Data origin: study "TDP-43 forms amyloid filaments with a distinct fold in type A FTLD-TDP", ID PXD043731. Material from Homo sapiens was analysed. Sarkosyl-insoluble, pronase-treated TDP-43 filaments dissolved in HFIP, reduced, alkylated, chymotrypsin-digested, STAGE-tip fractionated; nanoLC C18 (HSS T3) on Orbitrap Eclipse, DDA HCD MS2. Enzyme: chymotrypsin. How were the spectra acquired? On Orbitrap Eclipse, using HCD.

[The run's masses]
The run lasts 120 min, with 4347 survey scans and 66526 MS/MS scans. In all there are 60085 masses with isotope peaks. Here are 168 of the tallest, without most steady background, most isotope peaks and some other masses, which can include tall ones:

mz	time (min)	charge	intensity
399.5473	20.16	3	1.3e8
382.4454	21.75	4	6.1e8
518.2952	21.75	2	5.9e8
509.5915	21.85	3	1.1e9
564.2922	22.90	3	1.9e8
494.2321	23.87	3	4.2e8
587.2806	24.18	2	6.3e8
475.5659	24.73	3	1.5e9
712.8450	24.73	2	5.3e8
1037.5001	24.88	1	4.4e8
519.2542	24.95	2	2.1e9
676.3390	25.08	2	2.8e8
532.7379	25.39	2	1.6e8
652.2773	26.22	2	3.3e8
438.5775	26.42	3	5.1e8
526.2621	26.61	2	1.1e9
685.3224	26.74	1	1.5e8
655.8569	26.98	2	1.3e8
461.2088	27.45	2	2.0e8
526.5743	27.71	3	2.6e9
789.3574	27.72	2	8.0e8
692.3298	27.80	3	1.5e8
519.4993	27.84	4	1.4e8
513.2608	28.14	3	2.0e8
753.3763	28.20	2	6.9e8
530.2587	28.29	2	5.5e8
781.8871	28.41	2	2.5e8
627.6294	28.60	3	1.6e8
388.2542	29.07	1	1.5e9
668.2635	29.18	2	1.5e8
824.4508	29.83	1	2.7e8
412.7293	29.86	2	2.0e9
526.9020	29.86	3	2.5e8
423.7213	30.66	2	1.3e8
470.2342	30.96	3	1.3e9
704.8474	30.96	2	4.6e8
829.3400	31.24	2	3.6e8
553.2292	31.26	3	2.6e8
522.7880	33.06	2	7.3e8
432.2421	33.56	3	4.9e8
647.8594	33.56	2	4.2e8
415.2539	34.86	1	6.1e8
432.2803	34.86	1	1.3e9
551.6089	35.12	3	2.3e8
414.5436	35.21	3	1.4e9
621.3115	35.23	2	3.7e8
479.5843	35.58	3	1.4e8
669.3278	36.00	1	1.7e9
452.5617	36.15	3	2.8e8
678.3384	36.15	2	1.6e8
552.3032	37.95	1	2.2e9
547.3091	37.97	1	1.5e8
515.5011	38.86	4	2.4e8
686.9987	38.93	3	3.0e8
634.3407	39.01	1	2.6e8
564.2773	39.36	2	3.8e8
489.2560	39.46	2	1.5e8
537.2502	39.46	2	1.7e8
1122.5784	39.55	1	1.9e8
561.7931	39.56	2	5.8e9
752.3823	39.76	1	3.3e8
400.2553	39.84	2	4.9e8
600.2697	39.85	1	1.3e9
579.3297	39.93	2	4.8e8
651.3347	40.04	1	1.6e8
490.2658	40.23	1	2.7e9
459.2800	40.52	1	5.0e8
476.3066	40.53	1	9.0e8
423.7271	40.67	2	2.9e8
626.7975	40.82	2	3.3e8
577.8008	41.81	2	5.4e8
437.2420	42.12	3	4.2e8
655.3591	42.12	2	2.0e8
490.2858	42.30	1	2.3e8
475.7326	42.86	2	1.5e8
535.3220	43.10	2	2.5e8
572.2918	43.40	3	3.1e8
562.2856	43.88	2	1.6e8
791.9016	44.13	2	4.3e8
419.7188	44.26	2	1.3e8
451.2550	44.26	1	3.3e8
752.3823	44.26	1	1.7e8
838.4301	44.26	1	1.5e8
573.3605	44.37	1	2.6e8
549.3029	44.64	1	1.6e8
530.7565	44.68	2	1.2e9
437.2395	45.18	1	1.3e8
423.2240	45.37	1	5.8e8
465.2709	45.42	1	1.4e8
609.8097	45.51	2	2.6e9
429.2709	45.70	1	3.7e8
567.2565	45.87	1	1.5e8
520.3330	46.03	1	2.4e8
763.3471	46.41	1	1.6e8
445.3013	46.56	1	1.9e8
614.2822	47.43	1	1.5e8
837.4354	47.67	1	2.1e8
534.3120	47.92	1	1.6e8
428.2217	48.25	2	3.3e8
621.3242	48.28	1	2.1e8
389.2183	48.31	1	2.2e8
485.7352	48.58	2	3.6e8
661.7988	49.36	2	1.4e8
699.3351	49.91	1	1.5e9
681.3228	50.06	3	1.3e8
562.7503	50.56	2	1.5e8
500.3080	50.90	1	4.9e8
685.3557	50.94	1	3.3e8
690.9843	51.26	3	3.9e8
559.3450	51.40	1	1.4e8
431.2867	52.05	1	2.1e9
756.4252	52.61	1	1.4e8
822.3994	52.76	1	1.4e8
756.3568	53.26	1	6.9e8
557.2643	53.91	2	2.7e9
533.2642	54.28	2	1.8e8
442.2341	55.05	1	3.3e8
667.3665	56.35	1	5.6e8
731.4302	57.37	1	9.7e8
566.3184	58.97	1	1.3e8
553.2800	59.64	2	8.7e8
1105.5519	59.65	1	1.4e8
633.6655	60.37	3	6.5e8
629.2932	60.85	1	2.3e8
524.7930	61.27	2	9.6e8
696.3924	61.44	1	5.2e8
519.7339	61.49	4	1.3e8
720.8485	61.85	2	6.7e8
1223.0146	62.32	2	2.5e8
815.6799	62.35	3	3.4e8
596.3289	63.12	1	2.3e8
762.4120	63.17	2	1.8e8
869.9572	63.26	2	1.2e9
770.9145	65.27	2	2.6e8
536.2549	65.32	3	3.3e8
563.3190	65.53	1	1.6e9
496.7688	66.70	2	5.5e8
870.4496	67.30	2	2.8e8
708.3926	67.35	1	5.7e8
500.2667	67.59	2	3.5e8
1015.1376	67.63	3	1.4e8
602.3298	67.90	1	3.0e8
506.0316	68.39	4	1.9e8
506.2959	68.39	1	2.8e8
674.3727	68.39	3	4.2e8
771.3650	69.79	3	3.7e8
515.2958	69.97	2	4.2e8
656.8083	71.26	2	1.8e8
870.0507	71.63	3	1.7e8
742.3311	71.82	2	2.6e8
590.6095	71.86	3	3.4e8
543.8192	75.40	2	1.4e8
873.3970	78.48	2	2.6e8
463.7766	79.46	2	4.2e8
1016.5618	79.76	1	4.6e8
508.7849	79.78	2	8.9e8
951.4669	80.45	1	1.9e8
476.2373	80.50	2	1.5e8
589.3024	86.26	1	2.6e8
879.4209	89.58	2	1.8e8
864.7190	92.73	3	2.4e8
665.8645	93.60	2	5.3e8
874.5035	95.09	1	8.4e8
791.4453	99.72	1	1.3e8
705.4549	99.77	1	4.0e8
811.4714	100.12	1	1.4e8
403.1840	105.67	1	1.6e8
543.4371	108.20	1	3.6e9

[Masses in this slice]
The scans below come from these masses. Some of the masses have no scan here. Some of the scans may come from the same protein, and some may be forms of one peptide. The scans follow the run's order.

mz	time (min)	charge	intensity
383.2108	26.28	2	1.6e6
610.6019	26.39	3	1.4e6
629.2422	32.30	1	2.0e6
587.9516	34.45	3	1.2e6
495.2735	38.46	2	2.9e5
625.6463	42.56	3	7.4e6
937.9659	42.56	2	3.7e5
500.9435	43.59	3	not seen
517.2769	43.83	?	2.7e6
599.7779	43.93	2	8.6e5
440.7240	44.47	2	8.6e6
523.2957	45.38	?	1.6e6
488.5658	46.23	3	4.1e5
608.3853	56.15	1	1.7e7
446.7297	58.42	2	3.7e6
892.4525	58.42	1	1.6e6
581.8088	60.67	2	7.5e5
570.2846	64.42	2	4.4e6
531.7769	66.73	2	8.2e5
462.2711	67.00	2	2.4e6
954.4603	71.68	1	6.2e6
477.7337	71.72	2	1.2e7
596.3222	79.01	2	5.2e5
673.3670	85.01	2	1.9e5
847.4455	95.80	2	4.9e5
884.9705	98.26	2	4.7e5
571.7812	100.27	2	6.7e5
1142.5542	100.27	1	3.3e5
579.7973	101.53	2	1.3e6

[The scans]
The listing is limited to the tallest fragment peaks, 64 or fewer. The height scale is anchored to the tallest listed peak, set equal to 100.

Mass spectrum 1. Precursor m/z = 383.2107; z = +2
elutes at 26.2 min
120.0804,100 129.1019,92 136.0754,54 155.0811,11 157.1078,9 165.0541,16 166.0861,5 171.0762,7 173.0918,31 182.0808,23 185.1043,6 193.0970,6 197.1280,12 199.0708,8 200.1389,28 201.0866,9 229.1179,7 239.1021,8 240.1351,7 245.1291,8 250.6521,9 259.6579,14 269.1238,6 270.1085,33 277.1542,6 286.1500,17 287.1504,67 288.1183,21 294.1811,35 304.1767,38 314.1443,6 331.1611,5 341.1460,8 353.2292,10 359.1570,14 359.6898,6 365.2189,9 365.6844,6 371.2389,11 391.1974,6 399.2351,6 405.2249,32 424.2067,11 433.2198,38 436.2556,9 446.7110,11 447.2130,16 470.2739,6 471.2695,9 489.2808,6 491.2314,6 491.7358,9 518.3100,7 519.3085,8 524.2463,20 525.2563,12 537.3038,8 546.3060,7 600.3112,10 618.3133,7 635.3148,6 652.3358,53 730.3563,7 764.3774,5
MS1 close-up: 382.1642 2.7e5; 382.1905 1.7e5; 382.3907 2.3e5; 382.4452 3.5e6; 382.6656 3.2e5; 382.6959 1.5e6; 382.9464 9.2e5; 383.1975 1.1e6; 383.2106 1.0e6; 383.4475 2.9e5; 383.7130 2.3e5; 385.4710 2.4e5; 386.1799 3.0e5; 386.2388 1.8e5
Candidate: IDTAAKF (confidence 0.99)
Source protein: ATP synthase F(0) complex subunit C1, mitochondrial (ATP5MC1, P05496) (or a close relative)
Annotation: y1 at 166.0861, y2 at 294.1811, y3 at 365.2189, y4 at 436.2556, y5 at 537.3038, y6 at 652.3358, b2 at 229.1179, y2-NH3 at 277.1542, internal-DTA-H2O at 270.1085, internal-DTA at 288.1183, internal-DTAA at 359.1570, F immonium at 120.0804

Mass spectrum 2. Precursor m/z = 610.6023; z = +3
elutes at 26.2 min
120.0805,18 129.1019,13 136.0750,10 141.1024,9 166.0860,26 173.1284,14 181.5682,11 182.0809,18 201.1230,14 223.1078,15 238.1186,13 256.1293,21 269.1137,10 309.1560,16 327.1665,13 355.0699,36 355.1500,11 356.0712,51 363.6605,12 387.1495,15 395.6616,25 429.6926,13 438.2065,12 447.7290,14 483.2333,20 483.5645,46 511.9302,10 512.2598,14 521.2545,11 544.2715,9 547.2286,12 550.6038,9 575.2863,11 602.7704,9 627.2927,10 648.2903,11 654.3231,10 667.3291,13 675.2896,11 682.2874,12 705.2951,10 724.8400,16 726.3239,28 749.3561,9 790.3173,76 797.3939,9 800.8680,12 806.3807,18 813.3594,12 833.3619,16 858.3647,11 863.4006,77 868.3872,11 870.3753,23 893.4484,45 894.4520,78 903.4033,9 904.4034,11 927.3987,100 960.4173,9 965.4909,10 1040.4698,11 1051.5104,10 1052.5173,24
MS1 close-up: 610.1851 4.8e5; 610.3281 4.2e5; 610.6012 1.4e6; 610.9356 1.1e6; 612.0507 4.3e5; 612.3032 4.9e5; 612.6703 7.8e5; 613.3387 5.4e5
Candidate: GGREM(+15.99)QDLGGGERM(+15.99)TGF (confidence 0.99)
Source protein: Desmoglein-1 (DSG1, Q02413)
Annotation: y1 at 166.0860, y2 at 223.1078, y5 at 627.2927, y7 at 813.3594, y8 at 870.3753, y9 at 927.3987, y10 at 1040.4698, y15(2+) at 858.3647, b5 at 547.2286, b6 at 675.2896, b7 at 790.3173, b7(2+) at 395.6616, b8 at 903.4033, b9 at 960.4173, y7-CH4SO at 749.3561, y8-CH4SO at 806.3807, y9-CH4SO at 863.4006, b5-CH4SO at 483.2333, b7-NH3(2+) at 387.1495, F immonium at 120.0805

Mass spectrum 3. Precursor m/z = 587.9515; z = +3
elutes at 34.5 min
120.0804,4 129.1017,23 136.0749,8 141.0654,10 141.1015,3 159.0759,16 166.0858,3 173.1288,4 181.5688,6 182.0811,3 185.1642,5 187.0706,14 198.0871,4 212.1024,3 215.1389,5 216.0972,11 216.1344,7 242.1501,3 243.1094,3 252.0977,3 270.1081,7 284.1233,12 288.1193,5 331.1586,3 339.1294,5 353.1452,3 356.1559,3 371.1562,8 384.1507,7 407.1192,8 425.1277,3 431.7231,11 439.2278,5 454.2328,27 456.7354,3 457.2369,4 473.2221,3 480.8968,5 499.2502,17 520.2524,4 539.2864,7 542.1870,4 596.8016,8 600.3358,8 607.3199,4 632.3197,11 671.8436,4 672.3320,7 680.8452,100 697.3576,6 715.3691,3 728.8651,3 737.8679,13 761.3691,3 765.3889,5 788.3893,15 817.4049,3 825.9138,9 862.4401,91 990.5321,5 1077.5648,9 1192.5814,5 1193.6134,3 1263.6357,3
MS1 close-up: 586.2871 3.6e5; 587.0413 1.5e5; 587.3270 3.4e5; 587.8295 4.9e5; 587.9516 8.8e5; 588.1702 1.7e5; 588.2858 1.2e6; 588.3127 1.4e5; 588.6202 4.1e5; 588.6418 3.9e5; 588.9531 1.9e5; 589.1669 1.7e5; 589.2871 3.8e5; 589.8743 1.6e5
Candidate: GETNPADSKPGTIRGDF (confidence 0.99)
Source protein: Isoform 3 of Nucleoside diphosphate kinase B (NME2, P22392-2) (or a close relative)
Annotation: y1 at 166.0858, y5 at 607.3199, y7 at 765.3889, y8 at 862.4401, y8(2+) at 431.7231, y9 at 990.5321, y10 at 1077.5648, y10(2+) at 539.2864, y11 at 1192.5814, y11(2+) at 596.8016, y12 at 1263.6357, y12(2+) at 632.3197, y13(2+) at 680.8452, y14(2+) at 737.8679, y15(2+) at 788.3893, b2 at 187.0706, b3 at 288.1193, y13-H2O(2+) at 671.8436, y13-NH3(2+) at 672.3320, y14-H2O(2+) at 728.8651, b3-H2O at 270.1081, b4-H2O at 384.1507, a2 at 159.0759, internal-TN-H2O at 198.0871, internal-NP at 212.1024, internal-TI at 215.1389, internal-TN at 216.0972, internal-SK at 216.1344, internal-PAD at 284.1233, internal-DSK at 331.1586, internal-PADS at 371.1562, internal-PADSK at 499.2502, F immonium at 120.0804

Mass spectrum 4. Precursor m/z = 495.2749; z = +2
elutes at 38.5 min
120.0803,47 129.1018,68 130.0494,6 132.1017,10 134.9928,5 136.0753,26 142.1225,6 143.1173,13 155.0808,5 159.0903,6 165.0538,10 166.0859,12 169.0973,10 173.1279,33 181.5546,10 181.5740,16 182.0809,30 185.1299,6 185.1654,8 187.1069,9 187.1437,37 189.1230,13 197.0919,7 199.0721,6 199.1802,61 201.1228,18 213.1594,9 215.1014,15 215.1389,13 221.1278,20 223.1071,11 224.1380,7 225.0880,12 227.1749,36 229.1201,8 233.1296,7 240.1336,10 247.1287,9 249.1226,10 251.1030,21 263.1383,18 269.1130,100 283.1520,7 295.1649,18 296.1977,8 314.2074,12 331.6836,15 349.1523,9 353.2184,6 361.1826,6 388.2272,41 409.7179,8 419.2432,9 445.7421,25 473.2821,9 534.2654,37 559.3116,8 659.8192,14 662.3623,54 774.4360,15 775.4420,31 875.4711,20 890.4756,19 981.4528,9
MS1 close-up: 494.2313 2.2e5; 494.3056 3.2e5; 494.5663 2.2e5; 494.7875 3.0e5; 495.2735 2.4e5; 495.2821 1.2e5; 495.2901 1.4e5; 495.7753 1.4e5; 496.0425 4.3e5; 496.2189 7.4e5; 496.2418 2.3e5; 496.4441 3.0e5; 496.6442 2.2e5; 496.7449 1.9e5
Candidate: VDLKDRPF (confidence 0.99)
Source protein: Isoform 3 of Nucleoside diphosphate kinase B (NME2, P22392-2) (or a close relative)
Annotation: y1 at 166.0859, y2 at 263.1383, y3 at 419.2432, y4 at 534.2654, y5 at 662.3623, y5(2+) at 331.6836, y6 at 775.4420, y6(2+) at 388.2272, y7 at 890.4756, y7(2+) at 445.7421, b2 at 215.1014, b2-H2O at 197.0919, a2 at 187.1069, F immonium at 120.0803

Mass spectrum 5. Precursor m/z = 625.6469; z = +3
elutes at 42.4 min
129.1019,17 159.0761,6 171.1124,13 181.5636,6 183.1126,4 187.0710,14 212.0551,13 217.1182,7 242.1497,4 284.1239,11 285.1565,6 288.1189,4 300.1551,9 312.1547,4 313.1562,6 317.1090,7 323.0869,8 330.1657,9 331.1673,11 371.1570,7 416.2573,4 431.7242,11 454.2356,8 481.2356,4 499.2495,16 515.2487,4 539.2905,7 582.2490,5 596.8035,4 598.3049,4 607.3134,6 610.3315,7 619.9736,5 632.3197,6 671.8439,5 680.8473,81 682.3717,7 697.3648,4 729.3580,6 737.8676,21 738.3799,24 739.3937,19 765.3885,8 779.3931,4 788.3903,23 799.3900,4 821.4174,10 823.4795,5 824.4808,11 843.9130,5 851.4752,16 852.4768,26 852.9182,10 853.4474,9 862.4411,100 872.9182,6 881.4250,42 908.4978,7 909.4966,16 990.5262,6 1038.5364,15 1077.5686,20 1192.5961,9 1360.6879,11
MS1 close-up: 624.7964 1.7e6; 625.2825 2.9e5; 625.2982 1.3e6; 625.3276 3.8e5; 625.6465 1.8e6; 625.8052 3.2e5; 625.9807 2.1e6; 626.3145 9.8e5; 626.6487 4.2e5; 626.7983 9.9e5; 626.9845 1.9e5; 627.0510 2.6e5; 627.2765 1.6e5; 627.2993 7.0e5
Relative to scan 3, the neutral mass is about 113.09 Da heavier. The peaks in common include scan 3's y10, y10(2+), y11, y11(2+), y12(2+), y13(2+), y14(2+) and y15(2+). Moved by the same mass: scan 3's b2 to 300.1551 (b3 here).
Candidate: LGETNPADSKPGTIRGDF (confidence 0.99)
Source protein: Isoform 3 of Nucleoside diphosphate kinase B (NME2, P22392-2) (or a close relative)
Annotation: y5 at 607.3134, y7 at 765.3885, y8 at 862.4411, y8(2+) at 431.7242, y9 at 990.5262, y10 at 1077.5686, y10(2+) at 539.2905, y11 at 1192.5961, y11(2+) at 596.8035, y12(2+) at 632.3197, y13 at 1360.6879, y13(2+) at 680.8473, y14(2+) at 737.8676, y15(2+) at 788.3903, y16(2+) at 852.9182, y17(2+) at 881.4250, b2 at 171.1124, b3 at 300.1551, b5 at 515.2487, y13-H2O(2+) at 671.8439, y14-NH3(2+) at 729.3580, y15-H2O(2+) at 779.3931, y16-H2O(2+) at 843.9130, y17-NH3(2+) at 872.9182, parent-NH3(3+) at 619.9736, internal-GT at 159.0761, internal-GE at 187.0710, internal-PAD at 284.1239, internal-GET at 288.1189, internal-PADS at 371.1570, internal-PADSK at 499.2495

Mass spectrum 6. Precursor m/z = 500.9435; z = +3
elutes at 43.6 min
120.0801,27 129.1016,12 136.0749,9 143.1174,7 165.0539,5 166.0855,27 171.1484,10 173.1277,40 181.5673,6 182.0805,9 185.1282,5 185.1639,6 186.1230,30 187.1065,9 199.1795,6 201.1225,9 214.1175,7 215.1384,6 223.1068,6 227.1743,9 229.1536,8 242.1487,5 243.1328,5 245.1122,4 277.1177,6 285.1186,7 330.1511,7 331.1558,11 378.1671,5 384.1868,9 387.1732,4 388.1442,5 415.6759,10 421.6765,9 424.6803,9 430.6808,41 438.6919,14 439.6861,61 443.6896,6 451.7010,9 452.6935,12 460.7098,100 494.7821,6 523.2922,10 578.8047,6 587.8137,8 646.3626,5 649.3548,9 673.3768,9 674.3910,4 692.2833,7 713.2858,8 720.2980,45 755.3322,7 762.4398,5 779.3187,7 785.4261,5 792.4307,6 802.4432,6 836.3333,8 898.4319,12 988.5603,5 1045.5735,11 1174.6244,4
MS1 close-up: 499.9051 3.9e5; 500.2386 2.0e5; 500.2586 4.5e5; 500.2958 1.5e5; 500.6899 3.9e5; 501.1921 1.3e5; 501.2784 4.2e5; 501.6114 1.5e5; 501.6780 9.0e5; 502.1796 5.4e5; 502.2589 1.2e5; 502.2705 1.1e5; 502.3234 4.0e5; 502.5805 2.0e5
Candidate: NVIEGPVFRPGSKT (confidence 0.90)
Source protein: Desmoglein-1 (DSG1, Q02413)
Annotation: y7 at 792.4307, y9 at 988.5603, y9(2+) at 494.7821, y10 at 1045.5735, y10(2+) at 523.2922, y11 at 1174.6244, y11(2+) at 587.8137, b2 at 214.1175, y11-H2O(2+) at 578.8047, a2 at 186.1230, F immonium at 120.0801

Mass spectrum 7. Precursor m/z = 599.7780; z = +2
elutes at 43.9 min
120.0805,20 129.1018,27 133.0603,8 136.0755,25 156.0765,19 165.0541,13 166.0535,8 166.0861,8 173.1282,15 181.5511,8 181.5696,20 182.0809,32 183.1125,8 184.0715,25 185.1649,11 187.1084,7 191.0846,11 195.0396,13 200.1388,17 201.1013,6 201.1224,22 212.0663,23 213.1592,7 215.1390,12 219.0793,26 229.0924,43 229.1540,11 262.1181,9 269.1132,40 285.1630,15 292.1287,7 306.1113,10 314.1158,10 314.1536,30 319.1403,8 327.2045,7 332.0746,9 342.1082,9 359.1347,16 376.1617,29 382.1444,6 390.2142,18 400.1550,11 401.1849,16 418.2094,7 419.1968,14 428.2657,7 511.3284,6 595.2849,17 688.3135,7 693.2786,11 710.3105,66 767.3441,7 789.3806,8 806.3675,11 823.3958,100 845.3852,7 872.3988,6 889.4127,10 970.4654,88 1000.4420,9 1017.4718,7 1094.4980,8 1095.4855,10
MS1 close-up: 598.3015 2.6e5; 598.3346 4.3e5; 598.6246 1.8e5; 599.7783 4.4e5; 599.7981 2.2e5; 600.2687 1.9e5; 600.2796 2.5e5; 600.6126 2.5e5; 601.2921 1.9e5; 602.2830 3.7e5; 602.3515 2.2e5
Candidate: NNFLDREQY (confidence 0.99)
Source protein: Desmoglein-1 (DSG1, Q02413)
Annotation: y1 at 182.0809, y4 at 595.2849, y5 at 710.3105, y6 at 823.3958, y7 at 970.4654, b2 at 229.0924, b3 at 376.1617, b7 at 889.4127, b8 at 1017.4718, y2-H2O at 292.1287, y5-NH3 at 693.2786, y6-NH3 at 806.3675, b2-NH3 at 212.0663, b3-NH3 at 359.1347, b7-NH3 at 872.3988, b8-NH3 at 1000.4420, a2 at 201.1013, internal-NF at 262.1181, F immonium at 120.0805, Y immonium at 136.0755

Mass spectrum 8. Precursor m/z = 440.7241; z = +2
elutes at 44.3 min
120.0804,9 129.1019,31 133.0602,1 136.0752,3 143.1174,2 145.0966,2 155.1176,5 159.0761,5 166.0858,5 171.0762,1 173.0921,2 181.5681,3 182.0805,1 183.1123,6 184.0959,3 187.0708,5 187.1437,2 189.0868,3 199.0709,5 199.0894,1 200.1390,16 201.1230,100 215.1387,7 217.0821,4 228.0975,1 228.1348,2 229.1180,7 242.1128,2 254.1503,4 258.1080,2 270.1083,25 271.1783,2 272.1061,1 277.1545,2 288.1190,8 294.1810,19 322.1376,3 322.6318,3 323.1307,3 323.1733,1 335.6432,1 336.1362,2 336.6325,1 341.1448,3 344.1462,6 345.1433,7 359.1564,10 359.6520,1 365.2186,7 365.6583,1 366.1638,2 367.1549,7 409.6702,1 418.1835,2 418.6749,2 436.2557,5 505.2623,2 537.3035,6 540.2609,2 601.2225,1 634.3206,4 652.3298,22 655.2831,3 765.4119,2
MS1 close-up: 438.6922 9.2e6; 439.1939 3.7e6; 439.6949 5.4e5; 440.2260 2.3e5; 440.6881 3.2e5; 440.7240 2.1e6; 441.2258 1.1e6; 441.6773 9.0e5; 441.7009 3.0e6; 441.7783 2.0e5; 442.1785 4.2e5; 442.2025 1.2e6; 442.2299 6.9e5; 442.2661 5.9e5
Against scan 1, this peptide measures about 115.03 Da heavier. The peaks in common include scan 1's y1, y2, y3, y4, y5 and y6. Moved by the same mass: that scan's b2 to 344.1462 (b3 here).
Candidate: DIDTAAKF (confidence 0.99)
Source protein: ATP synthase F(0) complex subunit C1, mitochondrial (ATP5MC1, P05496) (or a close relative)
Annotation: y1 at 166.0858, y2 at 294.1810, y3 at 365.2186, y4 at 436.2557, y5 at 537.3035, y6 at 652.3298, y7 at 765.4119, b2 at 229.1180, b3 at 344.1462, y2-NH3 at 277.1545, y6-H2O at 634.3206, a2 at 201.1230, internal-TA-CO at 145.0966, internal-TA at 173.0921, internal-DT-CO at 189.0868, internal-DT-H2O at 199.0709, internal-AK at 200.1390, internal-DT at 217.0821, internal-DTA-H2O at 270.1083, internal-AAK at 271.1783, internal-DTA at 288.1190, internal-DTAA at 359.1564, F immonium at 120.0804

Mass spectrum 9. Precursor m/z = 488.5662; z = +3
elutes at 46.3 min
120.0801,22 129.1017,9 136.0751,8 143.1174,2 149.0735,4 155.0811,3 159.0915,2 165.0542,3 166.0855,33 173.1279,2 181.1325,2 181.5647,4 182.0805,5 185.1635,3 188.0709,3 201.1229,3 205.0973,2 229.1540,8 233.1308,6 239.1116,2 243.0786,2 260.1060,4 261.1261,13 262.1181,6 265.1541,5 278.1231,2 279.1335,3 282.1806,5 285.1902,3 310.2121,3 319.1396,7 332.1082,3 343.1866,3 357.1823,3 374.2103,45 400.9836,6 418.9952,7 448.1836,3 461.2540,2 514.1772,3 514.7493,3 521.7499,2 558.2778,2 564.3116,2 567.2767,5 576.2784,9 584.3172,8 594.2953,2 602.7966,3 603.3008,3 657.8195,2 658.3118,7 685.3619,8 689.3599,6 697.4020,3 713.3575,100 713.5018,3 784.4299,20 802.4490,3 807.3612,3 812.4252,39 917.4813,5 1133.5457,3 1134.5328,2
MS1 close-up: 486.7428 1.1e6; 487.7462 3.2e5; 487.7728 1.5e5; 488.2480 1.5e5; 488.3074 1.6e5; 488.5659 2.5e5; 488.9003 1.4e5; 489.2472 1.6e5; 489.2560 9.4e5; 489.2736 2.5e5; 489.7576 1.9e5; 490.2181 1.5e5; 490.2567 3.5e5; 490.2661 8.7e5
Candidate: MQASEDLLKEHY (confidence 0.99)
Source protein: Isoform 3 of Nucleoside diphosphate kinase B (NME2, P22392-2) (or a close relative)
Annotation: y1 at 182.0805, y2 at 319.1396, y3 at 448.1836, y4 at 576.2784, y5 at 689.3599, y6 at 802.4490, y7 at 917.4813, y9 at 1133.5457, y9(2+) at 567.2767, y10(2+) at 602.7966, b2 at 260.1060, y6-H2O at 784.4299, y8-H2O(2+) at 514.7493, y11-H2O(2+) at 657.8195, y11-NH3(2+) at 658.3118, b2-NH3 at 243.0786, Y immonium at 136.0751, y10(2+) isotope at 603.3008

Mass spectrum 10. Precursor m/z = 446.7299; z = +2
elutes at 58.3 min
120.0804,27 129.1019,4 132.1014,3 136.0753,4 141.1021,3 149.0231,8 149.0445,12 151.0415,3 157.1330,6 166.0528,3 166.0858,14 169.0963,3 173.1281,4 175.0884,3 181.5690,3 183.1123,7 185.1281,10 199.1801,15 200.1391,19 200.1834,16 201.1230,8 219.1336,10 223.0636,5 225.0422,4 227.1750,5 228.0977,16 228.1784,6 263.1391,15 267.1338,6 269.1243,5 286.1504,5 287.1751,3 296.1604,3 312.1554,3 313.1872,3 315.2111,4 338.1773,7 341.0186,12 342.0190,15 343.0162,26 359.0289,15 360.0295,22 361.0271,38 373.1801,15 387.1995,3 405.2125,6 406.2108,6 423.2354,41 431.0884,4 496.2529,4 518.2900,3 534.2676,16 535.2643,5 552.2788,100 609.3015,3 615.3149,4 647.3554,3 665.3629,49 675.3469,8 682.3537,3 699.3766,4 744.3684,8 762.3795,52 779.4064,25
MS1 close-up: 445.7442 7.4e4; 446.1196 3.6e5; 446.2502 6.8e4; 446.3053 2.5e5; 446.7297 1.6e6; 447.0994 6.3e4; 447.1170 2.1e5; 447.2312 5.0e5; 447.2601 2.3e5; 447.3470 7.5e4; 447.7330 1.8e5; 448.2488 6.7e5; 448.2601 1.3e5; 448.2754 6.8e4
Candidate: (+42.01)-ANLERTF (confidence 0.99)
Source protein: Isoform 3 of Nucleoside diphosphate kinase B (NME2, P22392-2) (or a close relative)
Annotation: y1 at 166.0858, y2 at 267.1338, y3 at 423.2354, y4 at 552.2788, y5 at 665.3629, y6 at 779.4064, b2 at 228.0977, y3-NH3 at 406.2108, y4-H2O at 534.2676, y5-H2O at 647.3554, y6-NH3 at 762.3795, b5-NH3 at 609.3015, a3 at 313.1872, internal-ER at 286.1504, internal-ERT at 387.1995, F immonium at 120.0804

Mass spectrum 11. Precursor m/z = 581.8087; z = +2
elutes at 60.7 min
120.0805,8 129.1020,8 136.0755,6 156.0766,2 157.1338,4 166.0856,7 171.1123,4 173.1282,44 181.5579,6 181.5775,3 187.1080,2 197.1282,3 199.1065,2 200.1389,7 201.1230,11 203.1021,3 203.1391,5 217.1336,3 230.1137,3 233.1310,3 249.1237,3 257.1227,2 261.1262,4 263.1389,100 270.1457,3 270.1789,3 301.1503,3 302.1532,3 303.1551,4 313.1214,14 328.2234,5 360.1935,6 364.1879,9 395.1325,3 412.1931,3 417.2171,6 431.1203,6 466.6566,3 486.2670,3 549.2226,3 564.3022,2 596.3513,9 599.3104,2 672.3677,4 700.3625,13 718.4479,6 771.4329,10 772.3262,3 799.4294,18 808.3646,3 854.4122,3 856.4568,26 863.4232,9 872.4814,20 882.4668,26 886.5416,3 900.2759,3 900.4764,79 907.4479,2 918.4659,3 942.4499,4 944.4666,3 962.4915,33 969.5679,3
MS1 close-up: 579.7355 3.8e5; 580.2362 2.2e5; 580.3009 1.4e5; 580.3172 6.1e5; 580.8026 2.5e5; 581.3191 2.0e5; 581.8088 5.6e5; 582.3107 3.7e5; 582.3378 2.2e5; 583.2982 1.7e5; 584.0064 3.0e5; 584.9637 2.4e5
Candidate: SIVDREVTPF (confidence 0.99)
Source protein: Desmoglein-1 (DSG1, Q02413)
Annotation: y1 at 166.0856, y2 at 263.1389, y3 at 364.1879, y7 at 863.4232, y8 at 962.4915, b2 at 201.1230, b6 at 700.3625, b7 at 799.4294, b8 at 900.4764, b8-H2O at 882.4668, a2 at 173.1282, a6 at 672.3677, a7 at 771.4329, a8 at 872.4814, internal-TP-CO at 171.1123, internal-TP at 199.1065, internal-REVT at 486.2670, F immonium at 120.0805

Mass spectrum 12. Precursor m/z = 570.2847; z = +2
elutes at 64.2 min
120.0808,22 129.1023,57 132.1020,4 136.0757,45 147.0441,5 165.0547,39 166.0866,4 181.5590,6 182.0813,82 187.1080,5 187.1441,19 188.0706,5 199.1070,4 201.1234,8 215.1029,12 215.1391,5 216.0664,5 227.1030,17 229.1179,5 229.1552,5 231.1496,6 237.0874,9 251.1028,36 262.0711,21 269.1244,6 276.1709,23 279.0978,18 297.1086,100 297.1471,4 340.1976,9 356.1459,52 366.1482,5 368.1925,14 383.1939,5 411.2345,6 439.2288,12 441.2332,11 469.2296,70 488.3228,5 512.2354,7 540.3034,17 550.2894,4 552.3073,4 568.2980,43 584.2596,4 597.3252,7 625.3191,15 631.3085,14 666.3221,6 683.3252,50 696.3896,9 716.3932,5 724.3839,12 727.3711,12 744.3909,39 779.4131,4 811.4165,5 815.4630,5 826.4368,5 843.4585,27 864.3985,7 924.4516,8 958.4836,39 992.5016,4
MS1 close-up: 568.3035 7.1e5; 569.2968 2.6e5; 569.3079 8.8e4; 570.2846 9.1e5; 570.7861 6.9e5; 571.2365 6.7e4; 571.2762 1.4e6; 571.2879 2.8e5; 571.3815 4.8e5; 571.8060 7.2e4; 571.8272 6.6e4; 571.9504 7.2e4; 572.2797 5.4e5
Candidate: FKPEELVDY (confidence 0.95)
Source protein: Isoform 3 of Nucleoside diphosphate kinase B (NME2, P22392-2) (or a close relative)
Annotation: y1 at 182.0813, y2 at 297.1086, y7 at 864.3985, y8 at 992.5016, b2 at 276.1709, b5 at 631.3085, b6 at 744.3909, b7 at 843.4585, b8 at 958.4836, y2-H2O at 279.0978, b6-NH3 at 727.3711, b7-NH3 at 826.4368, a6 at 716.3932, a7 at 815.4630, internal-PEE at 356.1459, internal-PEEL at 469.2296, internal-PEELV at 568.2980, internal-PEELVD at 683.3252, F immonium at 120.0808, Y immonium at 136.0757

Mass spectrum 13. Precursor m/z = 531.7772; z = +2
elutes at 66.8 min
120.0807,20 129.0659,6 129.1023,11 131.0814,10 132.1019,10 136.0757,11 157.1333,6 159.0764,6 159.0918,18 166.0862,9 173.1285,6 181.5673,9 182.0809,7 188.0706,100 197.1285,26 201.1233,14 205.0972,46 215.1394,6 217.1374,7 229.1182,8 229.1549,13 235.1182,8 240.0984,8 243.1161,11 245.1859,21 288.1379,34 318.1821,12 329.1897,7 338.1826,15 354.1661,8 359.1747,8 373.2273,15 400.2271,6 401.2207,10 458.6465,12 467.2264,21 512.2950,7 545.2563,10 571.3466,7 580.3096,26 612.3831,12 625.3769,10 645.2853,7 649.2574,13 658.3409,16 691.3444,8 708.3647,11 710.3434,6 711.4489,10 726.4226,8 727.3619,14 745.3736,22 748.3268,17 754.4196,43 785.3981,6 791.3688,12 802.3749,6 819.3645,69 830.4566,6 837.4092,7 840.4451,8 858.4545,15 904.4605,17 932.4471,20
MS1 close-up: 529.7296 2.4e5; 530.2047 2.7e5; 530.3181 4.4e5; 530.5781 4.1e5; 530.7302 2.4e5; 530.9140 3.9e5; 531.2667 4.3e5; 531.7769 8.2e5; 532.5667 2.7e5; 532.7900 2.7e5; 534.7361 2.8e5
Candidate: SAEKEISLW (confidence 0.99)
Source protein: Isoform 3 of Nucleoside diphosphate kinase B (NME2, P22392-2) (or a close relative)
Annotation: y1 at 205.0972, y2 at 318.1821, b2 at 159.0764, b5 at 545.2563, b6 at 658.3409, b7 at 745.3736, b8 at 858.4545, b7-H2O at 727.3619, b8-H2O at 840.4451, a2 at 131.0814, a8 at 830.4566, W immonium at 159.0918

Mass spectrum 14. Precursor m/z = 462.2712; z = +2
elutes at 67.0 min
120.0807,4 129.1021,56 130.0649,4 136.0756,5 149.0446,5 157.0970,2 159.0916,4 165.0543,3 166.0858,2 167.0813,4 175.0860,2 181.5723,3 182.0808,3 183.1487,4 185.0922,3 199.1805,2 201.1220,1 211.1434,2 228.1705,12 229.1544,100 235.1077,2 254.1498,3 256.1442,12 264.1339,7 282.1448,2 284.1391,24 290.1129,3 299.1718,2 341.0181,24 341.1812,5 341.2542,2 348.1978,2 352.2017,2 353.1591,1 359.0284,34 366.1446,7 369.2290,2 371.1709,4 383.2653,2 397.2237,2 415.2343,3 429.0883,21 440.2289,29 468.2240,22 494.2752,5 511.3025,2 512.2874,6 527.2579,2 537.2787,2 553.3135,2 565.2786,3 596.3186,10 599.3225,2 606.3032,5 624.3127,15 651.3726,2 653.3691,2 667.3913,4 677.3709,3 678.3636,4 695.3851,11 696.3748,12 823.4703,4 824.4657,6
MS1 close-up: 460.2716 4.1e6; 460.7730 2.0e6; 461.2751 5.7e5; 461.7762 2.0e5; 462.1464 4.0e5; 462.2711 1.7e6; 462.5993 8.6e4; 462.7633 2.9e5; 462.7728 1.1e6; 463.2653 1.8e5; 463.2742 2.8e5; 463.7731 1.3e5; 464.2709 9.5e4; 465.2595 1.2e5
Candidate: VKPSPWPL (confidence 0.99)
Source protein: Cytochrome c oxidase subunit 3 (MT-CO3, P00414)
Annotation: y2 at 229.1544, y3 at 415.2343, y4 at 512.2874, y5 at 599.3225, y6 at 696.3748, y7 at 824.4657, b2 at 228.1705, b6 at 695.3851, b6(2+) at 348.1978, y3-H2O at 397.2237, y4-H2O at 494.2752, b2-NH3 at 211.1434, b6-H2O at 677.3709, b6-NH3 at 678.3636, a6 at 667.3913, internal-PSP-H2O at 264.1339, internal-PSP at 282.1448, internal-SPW-H2O at 353.1591, internal-SPW at 371.1709, internal-PSPW at 468.2240, internal-PSPWP at 565.2786, W immonium at 159.0916

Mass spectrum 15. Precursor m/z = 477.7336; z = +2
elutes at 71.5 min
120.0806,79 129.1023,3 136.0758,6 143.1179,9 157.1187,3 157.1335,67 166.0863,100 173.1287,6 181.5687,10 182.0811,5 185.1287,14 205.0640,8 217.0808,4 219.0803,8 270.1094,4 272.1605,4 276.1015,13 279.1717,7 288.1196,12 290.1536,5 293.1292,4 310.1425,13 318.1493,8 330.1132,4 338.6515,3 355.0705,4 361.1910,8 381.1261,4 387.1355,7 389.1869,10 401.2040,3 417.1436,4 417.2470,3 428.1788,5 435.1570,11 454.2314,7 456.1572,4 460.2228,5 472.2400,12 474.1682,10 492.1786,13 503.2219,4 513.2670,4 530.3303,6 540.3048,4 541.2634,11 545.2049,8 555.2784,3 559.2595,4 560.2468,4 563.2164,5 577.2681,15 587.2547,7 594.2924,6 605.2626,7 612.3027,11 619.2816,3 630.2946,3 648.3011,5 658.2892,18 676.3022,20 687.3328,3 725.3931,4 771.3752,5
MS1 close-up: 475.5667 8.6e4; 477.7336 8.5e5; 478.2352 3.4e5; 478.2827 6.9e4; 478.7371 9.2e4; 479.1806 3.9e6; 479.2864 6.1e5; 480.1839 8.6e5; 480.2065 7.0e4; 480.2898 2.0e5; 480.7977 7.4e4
Candidate: ALSEAM(+15.99)GLF (confidence 0.98)
Source protein: ATP synthase F(0) complex subunit C1, mitochondrial (ATP5MC1, P05496) (or a close relative)
Annotation: y1 at 166.0863, y2 at 279.1717, b2 at 185.1287, b3 at 272.1605, b4 at 401.2040, b5 at 472.2400, b6 at 619.2816, b7 at 676.3022, b5-H2O at 454.2314, b6-CH4SO at 555.2784, b7-CH4SO at 612.3027, b7-H2O at 658.2892, b8-H2O at 771.3752, a2 at 157.1335, a7 at 648.3011, internal-M(+15.99)G at 205.0640, internal-SE at 217.0808, internal-AM(+15.99) at 219.0803, internal-SEA-H2O at 270.1094, internal-AM(+15.99)G at 276.1015, internal-SEA at 288.1196, internal-M(+15.99)GL at 318.1493, internal-AM(+15.99)GL at 389.1869, internal-SEAM(+15.99) at 435.1570, F immonium at 120.0806

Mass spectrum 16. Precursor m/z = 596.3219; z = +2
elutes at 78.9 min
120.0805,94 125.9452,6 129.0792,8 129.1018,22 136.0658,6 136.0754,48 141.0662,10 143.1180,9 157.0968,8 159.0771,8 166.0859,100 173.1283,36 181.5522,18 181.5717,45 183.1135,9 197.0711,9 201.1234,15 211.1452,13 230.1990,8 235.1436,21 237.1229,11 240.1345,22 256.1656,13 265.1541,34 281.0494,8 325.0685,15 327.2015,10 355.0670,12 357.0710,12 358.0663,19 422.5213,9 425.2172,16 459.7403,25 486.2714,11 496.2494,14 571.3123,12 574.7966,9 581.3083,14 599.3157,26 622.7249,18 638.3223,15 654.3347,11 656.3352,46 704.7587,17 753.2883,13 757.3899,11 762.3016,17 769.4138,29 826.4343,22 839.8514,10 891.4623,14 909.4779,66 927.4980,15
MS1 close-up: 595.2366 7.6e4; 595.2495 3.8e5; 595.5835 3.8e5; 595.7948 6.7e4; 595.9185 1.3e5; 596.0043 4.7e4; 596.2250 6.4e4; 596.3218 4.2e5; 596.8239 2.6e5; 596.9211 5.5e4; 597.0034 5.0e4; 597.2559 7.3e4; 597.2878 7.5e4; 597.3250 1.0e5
Candidate: VGVAGSGAGIGTVF (confidence 0.99)
Source protein: ATP synthase F(0) complex subunit C1, mitochondrial (ATP5MC1, P05496) (or a close relative)
Annotation: y1 at 166.0859, y2 at 265.1541, b2 at 157.0968, b3 at 256.1656, b4 at 327.2015, b8 at 599.3157, b9 at 656.3352, b10 at 769.4138, b11 at 826.4343, b12 at 927.4980, b8-H2O at 581.3083, b9-H2O at 638.3223, b12-H2O at 909.4779, a2 at 129.1018, internal-GT-H2O at 141.0662, internal-GT at 159.0771, internal-TV-CO at 173.1283, internal-TV-H2O at 183.1135, internal-TV at 201.1234, F immonium at 120.0805

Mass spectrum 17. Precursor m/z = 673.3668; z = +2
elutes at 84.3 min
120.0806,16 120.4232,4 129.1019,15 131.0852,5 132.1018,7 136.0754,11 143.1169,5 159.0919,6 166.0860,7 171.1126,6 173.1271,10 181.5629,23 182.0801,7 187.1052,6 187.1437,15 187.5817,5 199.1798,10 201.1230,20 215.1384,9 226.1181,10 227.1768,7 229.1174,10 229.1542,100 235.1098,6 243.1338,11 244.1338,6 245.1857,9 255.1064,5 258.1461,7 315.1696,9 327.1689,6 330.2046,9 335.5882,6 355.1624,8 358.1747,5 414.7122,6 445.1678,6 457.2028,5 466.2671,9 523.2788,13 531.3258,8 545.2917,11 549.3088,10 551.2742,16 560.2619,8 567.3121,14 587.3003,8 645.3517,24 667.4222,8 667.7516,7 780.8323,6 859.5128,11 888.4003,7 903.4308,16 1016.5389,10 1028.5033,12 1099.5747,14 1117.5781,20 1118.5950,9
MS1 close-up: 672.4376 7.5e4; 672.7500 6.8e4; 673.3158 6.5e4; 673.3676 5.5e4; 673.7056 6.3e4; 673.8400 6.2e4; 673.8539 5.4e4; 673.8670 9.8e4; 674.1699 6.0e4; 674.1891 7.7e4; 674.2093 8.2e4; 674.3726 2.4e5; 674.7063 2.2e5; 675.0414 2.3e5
Candidate: LGGHWPPTGITPL (confidence 0.99)
Source protein: Cytochrome c oxidase subunit 3 (MT-CO3, P00414)
Annotation: y1 at 132.1018, y2 at 229.1542, y3 at 330.2046, y10 at 1118.5950, b2 at 171.1126, b5 at 551.2742, b9 at 903.4308, b10 at 1016.5389, b11 at 1117.5781, b8-H2O(2+) at 414.7122, b11-H2O at 1099.5747, a2 at 143.1169, a5 at 523.2788, internal-PPTGI at 466.2671, internal-PPTGIT at 567.3121, W immonium at 159.0919

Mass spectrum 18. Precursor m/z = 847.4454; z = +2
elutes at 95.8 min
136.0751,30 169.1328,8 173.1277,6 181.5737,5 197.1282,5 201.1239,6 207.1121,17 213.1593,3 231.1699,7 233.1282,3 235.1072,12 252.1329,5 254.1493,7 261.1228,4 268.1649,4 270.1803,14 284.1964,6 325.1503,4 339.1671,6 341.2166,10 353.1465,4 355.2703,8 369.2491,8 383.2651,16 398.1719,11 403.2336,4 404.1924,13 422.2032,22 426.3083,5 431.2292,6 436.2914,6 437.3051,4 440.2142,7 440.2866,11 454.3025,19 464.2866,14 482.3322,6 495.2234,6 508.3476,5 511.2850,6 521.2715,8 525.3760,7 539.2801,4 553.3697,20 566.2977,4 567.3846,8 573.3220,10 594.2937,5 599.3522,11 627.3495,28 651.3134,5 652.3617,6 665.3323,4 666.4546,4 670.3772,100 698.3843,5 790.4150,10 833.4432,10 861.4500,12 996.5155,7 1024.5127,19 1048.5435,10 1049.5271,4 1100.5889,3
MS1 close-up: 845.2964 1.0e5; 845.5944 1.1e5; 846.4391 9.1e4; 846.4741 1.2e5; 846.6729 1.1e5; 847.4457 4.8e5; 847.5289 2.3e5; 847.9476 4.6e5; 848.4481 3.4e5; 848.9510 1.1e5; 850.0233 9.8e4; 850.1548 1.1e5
Candidate: AYYPVGPIYPPGSTVL (confidence 0.99)
Source protein: DAZ-associated protein 2 (DAZAP2, Q15038)
Annotation: y2 at 231.1699, y6 at 573.3220, y7 at 670.3772, y8 at 833.4432, y11 at 1100.5889, b2 at 235.1072, b3 at 398.1719, b4 at 495.2234, b5 at 594.2937, b6 at 651.3134, b8 at 861.4500, b9 at 1024.5127, y2-H2O at 213.1593, y7-H2O at 652.3617, a2 at 207.1121, a5 at 566.2977, a9 at 996.5155, internal-PPG at 252.1329, internal-PVG at 254.1493, internal-GPI at 268.1649, internal-PPGS at 339.1671, internal-GPIY at 431.2292, internal-PPGST at 440.2142, internal-PVGPI at 464.2866, internal-PPGSTV at 539.2801, internal-PVGPIY at 627.3495, Y immonium at 136.0751

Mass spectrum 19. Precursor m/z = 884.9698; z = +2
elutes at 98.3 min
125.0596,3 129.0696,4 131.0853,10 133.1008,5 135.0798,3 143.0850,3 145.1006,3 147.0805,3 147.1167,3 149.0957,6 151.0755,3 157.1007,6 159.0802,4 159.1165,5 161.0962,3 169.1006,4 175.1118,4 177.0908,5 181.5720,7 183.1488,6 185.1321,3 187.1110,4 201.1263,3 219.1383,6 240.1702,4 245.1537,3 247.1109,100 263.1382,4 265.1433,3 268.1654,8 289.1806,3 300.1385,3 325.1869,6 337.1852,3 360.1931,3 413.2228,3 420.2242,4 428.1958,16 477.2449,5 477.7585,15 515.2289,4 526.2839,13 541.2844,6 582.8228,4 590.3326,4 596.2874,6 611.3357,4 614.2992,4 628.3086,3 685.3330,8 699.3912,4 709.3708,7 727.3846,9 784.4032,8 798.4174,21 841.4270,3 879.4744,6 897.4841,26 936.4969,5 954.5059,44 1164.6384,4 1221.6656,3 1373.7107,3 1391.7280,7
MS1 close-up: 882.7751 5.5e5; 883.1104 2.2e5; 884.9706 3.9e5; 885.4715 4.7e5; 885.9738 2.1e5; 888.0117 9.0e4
Candidate: LPMAQSVAVGPLGSTIPM (confidence 0.98)
Source protein: DAZ-associated protein 2 (DAZAP2, Q15038)
Annotation: y2 at 247.1109, y3 at 360.1931, b4 at 413.2228, b5 at 541.2844, b6 at 628.3086, b7 at 727.3846, b8 at 798.4174, b9 at 897.4841, b10 at 954.5059, b12 at 1164.6384, b13 at 1221.6656, b7-H2O at 709.3708, b9-H2O at 879.4744, b10-H2O at 936.4969, b15-H2O at 1391.7280, a2 at 183.1488, internal-GPL at 268.1654, internal-PMA at 300.1385, internal-AVGP at 325.1869, internal-PMAQ at 428.1958, internal-PMAQS at 515.2289, internal-PMAQSV at 614.2992

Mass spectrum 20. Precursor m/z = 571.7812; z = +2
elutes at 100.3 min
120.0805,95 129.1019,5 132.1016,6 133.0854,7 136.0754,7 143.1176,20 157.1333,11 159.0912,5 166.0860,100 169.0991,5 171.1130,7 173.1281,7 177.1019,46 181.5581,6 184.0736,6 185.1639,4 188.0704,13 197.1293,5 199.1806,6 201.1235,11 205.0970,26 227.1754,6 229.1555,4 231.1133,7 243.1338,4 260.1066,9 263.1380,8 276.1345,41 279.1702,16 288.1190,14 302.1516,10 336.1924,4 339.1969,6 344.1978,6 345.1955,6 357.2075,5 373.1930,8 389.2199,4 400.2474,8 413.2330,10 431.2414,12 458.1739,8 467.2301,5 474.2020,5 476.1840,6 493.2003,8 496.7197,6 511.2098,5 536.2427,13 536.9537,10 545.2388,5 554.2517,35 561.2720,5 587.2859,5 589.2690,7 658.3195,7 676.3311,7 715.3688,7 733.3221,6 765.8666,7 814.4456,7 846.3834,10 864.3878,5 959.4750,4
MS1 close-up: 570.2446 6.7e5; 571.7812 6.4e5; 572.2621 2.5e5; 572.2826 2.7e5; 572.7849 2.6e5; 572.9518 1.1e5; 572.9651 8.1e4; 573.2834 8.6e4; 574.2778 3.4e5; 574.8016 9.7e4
Compared with scan 15, the neutral mass is about 188.10 Da heavier. The peaks in common include that scan's y1 and y2. Shifted by that mass: scan 15's b7 to 864.3878 (b9 here).
Candidate: GFALSEAMGLF (confidence 0.99)
Source protein: ATP synthase F(0) complex subunit C1, mitochondrial (ATP5MC1, P05496) (or a close relative)
Annotation: y1 at 166.0860, y2 at 279.1702, y3 at 336.1924, y4 at 467.2301, b2 at 205.0970, b3 at 276.1345, b4 at 389.2199, b7 at 676.3311, b9 at 864.3878, b6-H2O at 587.2859, b7-H2O at 658.3195, b9-H2O at 846.3834, b10-H2O at 959.4750, a2 at 177.1019, internal-GL-CO at 143.1176, internal-GL at 171.1130, internal-LS-CO at 173.1281, internal-LS at 201.1235, internal-AMG at 260.1066, internal-SEA at 288.1190, internal-MGL at 302.1516, internal-AMGL at 373.1930, F immonium at 120.0805

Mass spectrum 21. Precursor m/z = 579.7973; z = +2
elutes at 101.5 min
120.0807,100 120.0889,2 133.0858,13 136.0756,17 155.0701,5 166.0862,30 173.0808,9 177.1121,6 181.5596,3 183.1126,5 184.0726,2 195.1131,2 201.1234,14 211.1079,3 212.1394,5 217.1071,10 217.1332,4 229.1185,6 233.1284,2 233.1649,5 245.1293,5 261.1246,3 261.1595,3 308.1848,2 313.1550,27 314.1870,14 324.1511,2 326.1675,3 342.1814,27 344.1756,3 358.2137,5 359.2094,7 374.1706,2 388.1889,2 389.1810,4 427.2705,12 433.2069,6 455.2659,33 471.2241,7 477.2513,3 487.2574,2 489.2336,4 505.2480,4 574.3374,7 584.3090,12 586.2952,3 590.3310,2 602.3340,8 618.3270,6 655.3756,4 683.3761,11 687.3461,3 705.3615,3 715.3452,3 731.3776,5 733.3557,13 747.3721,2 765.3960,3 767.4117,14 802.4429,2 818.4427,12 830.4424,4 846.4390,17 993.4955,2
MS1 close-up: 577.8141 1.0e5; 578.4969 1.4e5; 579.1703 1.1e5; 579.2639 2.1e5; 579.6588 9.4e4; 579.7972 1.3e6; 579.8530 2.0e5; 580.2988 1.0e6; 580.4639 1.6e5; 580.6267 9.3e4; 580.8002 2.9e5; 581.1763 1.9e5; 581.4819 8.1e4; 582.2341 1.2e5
Candidate: EVYPPFLFF (confidence 0.99)
Source protein: Glutathione S-transferase 3, mitochondrial (MGST3, O14880)
Annotation: y1 at 166.0862, y2 at 313.1550, y6 at 767.4117, b2 at 229.1185, b4 at 489.2336, b6 at 733.3557, b7 at 846.4390, b2-H2O at 211.1079, b3-H2O at 374.1706, b4-H2O at 471.2241, b6-H2O at 715.3452, a2 at 201.1234, a6 at 705.3615, a7 at 818.4427, internal-PP at 195.1131, internal-PF-CO at 217.1332, internal-YP-CO at 233.1284, internal-FL-CO at 233.1649, internal-PF at 245.1293, internal-YP at 261.1246, internal-FL at 261.1595, internal-PPF at 342.1814, internal-PFL at 358.2137, internal-PPFL at 455.2659, internal-YPPF at 505.2480, internal-PPFLF at 602.3340, F immonium at 120.0807, Y immonium at 136.0756

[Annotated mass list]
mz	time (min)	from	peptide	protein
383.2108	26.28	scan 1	IDTAAKF	ATP5MC1 (or a close relative)
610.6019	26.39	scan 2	GGREM(+15.99)QDLGGGERM(+15.99)TGF	DSG1
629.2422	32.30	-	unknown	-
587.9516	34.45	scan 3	GETNPADSKPGTIRGDF	NME2 (or a close relative)
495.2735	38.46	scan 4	VDLKDRPF	NME2 (or a close relative)
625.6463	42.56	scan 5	LGETNPADSKPGTIRGDF	NME2 (or a close relative)
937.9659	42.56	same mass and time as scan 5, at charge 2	LGETNPADSKPGTIRGDF	NME2 (or a close relative)
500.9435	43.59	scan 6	NVIEGPVFRPGSKT	DSG1
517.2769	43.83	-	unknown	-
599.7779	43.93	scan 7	NNFLDREQY	DSG1
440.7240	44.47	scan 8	DIDTAAKF	ATP5MC1 (or a close relative)
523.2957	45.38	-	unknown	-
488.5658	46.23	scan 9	MQASEDLLKEHY	NME2 (or a close relative)
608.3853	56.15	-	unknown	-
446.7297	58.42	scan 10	(+42.01)-ANLERTF	NME2 (or a close relative)
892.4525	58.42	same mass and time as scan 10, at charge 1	(+42.01)-ANLERTF	NME2 (or a close relative)
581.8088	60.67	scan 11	SIVDREVTPF	DSG1
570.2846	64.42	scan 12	FKPEELVDY	NME2 (or a close relative)
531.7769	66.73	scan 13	SAEKEISLW	NME2 (or a close relative)
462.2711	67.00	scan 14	VKPSPWPL	MT-CO3
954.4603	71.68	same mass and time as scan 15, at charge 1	ALSEAM(+15.99)GLF	ATP5MC1 (or a close relative)
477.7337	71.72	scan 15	ALSEAM(+15.99)GLF	ATP5MC1 (or a close relative)
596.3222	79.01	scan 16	VGVAGSGAGIGTVF	ATP5MC1 (or a close relative)
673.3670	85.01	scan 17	LGGHWPPTGITPL	MT-CO3
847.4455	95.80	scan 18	AYYPVGPIYPPGSTVL	DAZAP2
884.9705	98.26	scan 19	LPMAQSVAVGPLGSTIPM	DAZAP2
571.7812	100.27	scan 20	GFALSEAMGLF	ATP5MC1 (or a close relative)
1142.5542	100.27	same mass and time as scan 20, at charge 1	GFALSEAMGLF	ATP5MC1 (or a close relative)
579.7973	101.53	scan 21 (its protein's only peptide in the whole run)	EVYPPFLFF	MGST3 (rests on one peptide)

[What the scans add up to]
- Scans 1, 8, 15, 16 and 20: 5 peptides of ATP synthase F(0) complex subunit C1, mitochondrial (ATP5MC1, P05496). These scans cover residues 62-69, 77-90 and 114-124 of its 136 residues. Each could also come from a close relative.
- Scans 2, 6, 7 and 11: 4 peptides of Desmoglein-1 (DSG1, Q02413). These scans cover residues 113-122, 222-230, 378-391 and 638-654 of its 1049 residues.
- Scans 3, 4, 5, 9, 10, 12 and 13: 7 peptides of Isoform 3 of Nucleoside diphosphate kinase B (NME2, P22392-2). These scans cover residues 41-60, 91-108, 117-123 and 240-257 of its 267 residues. Each could also come from a close relative.
- Scans 14 and 17: 2 peptides of Cytochrome c oxidase subunit 3 (MT-CO3, P00414). These scans cover residues 11-18 and 112-124 of its 261 residues.
- Scans 18 and 19: 2 peptides of DAZ-associated protein 2 (DAZAP2, Q15038). These scans cover residues 72-105 of its 168 residues.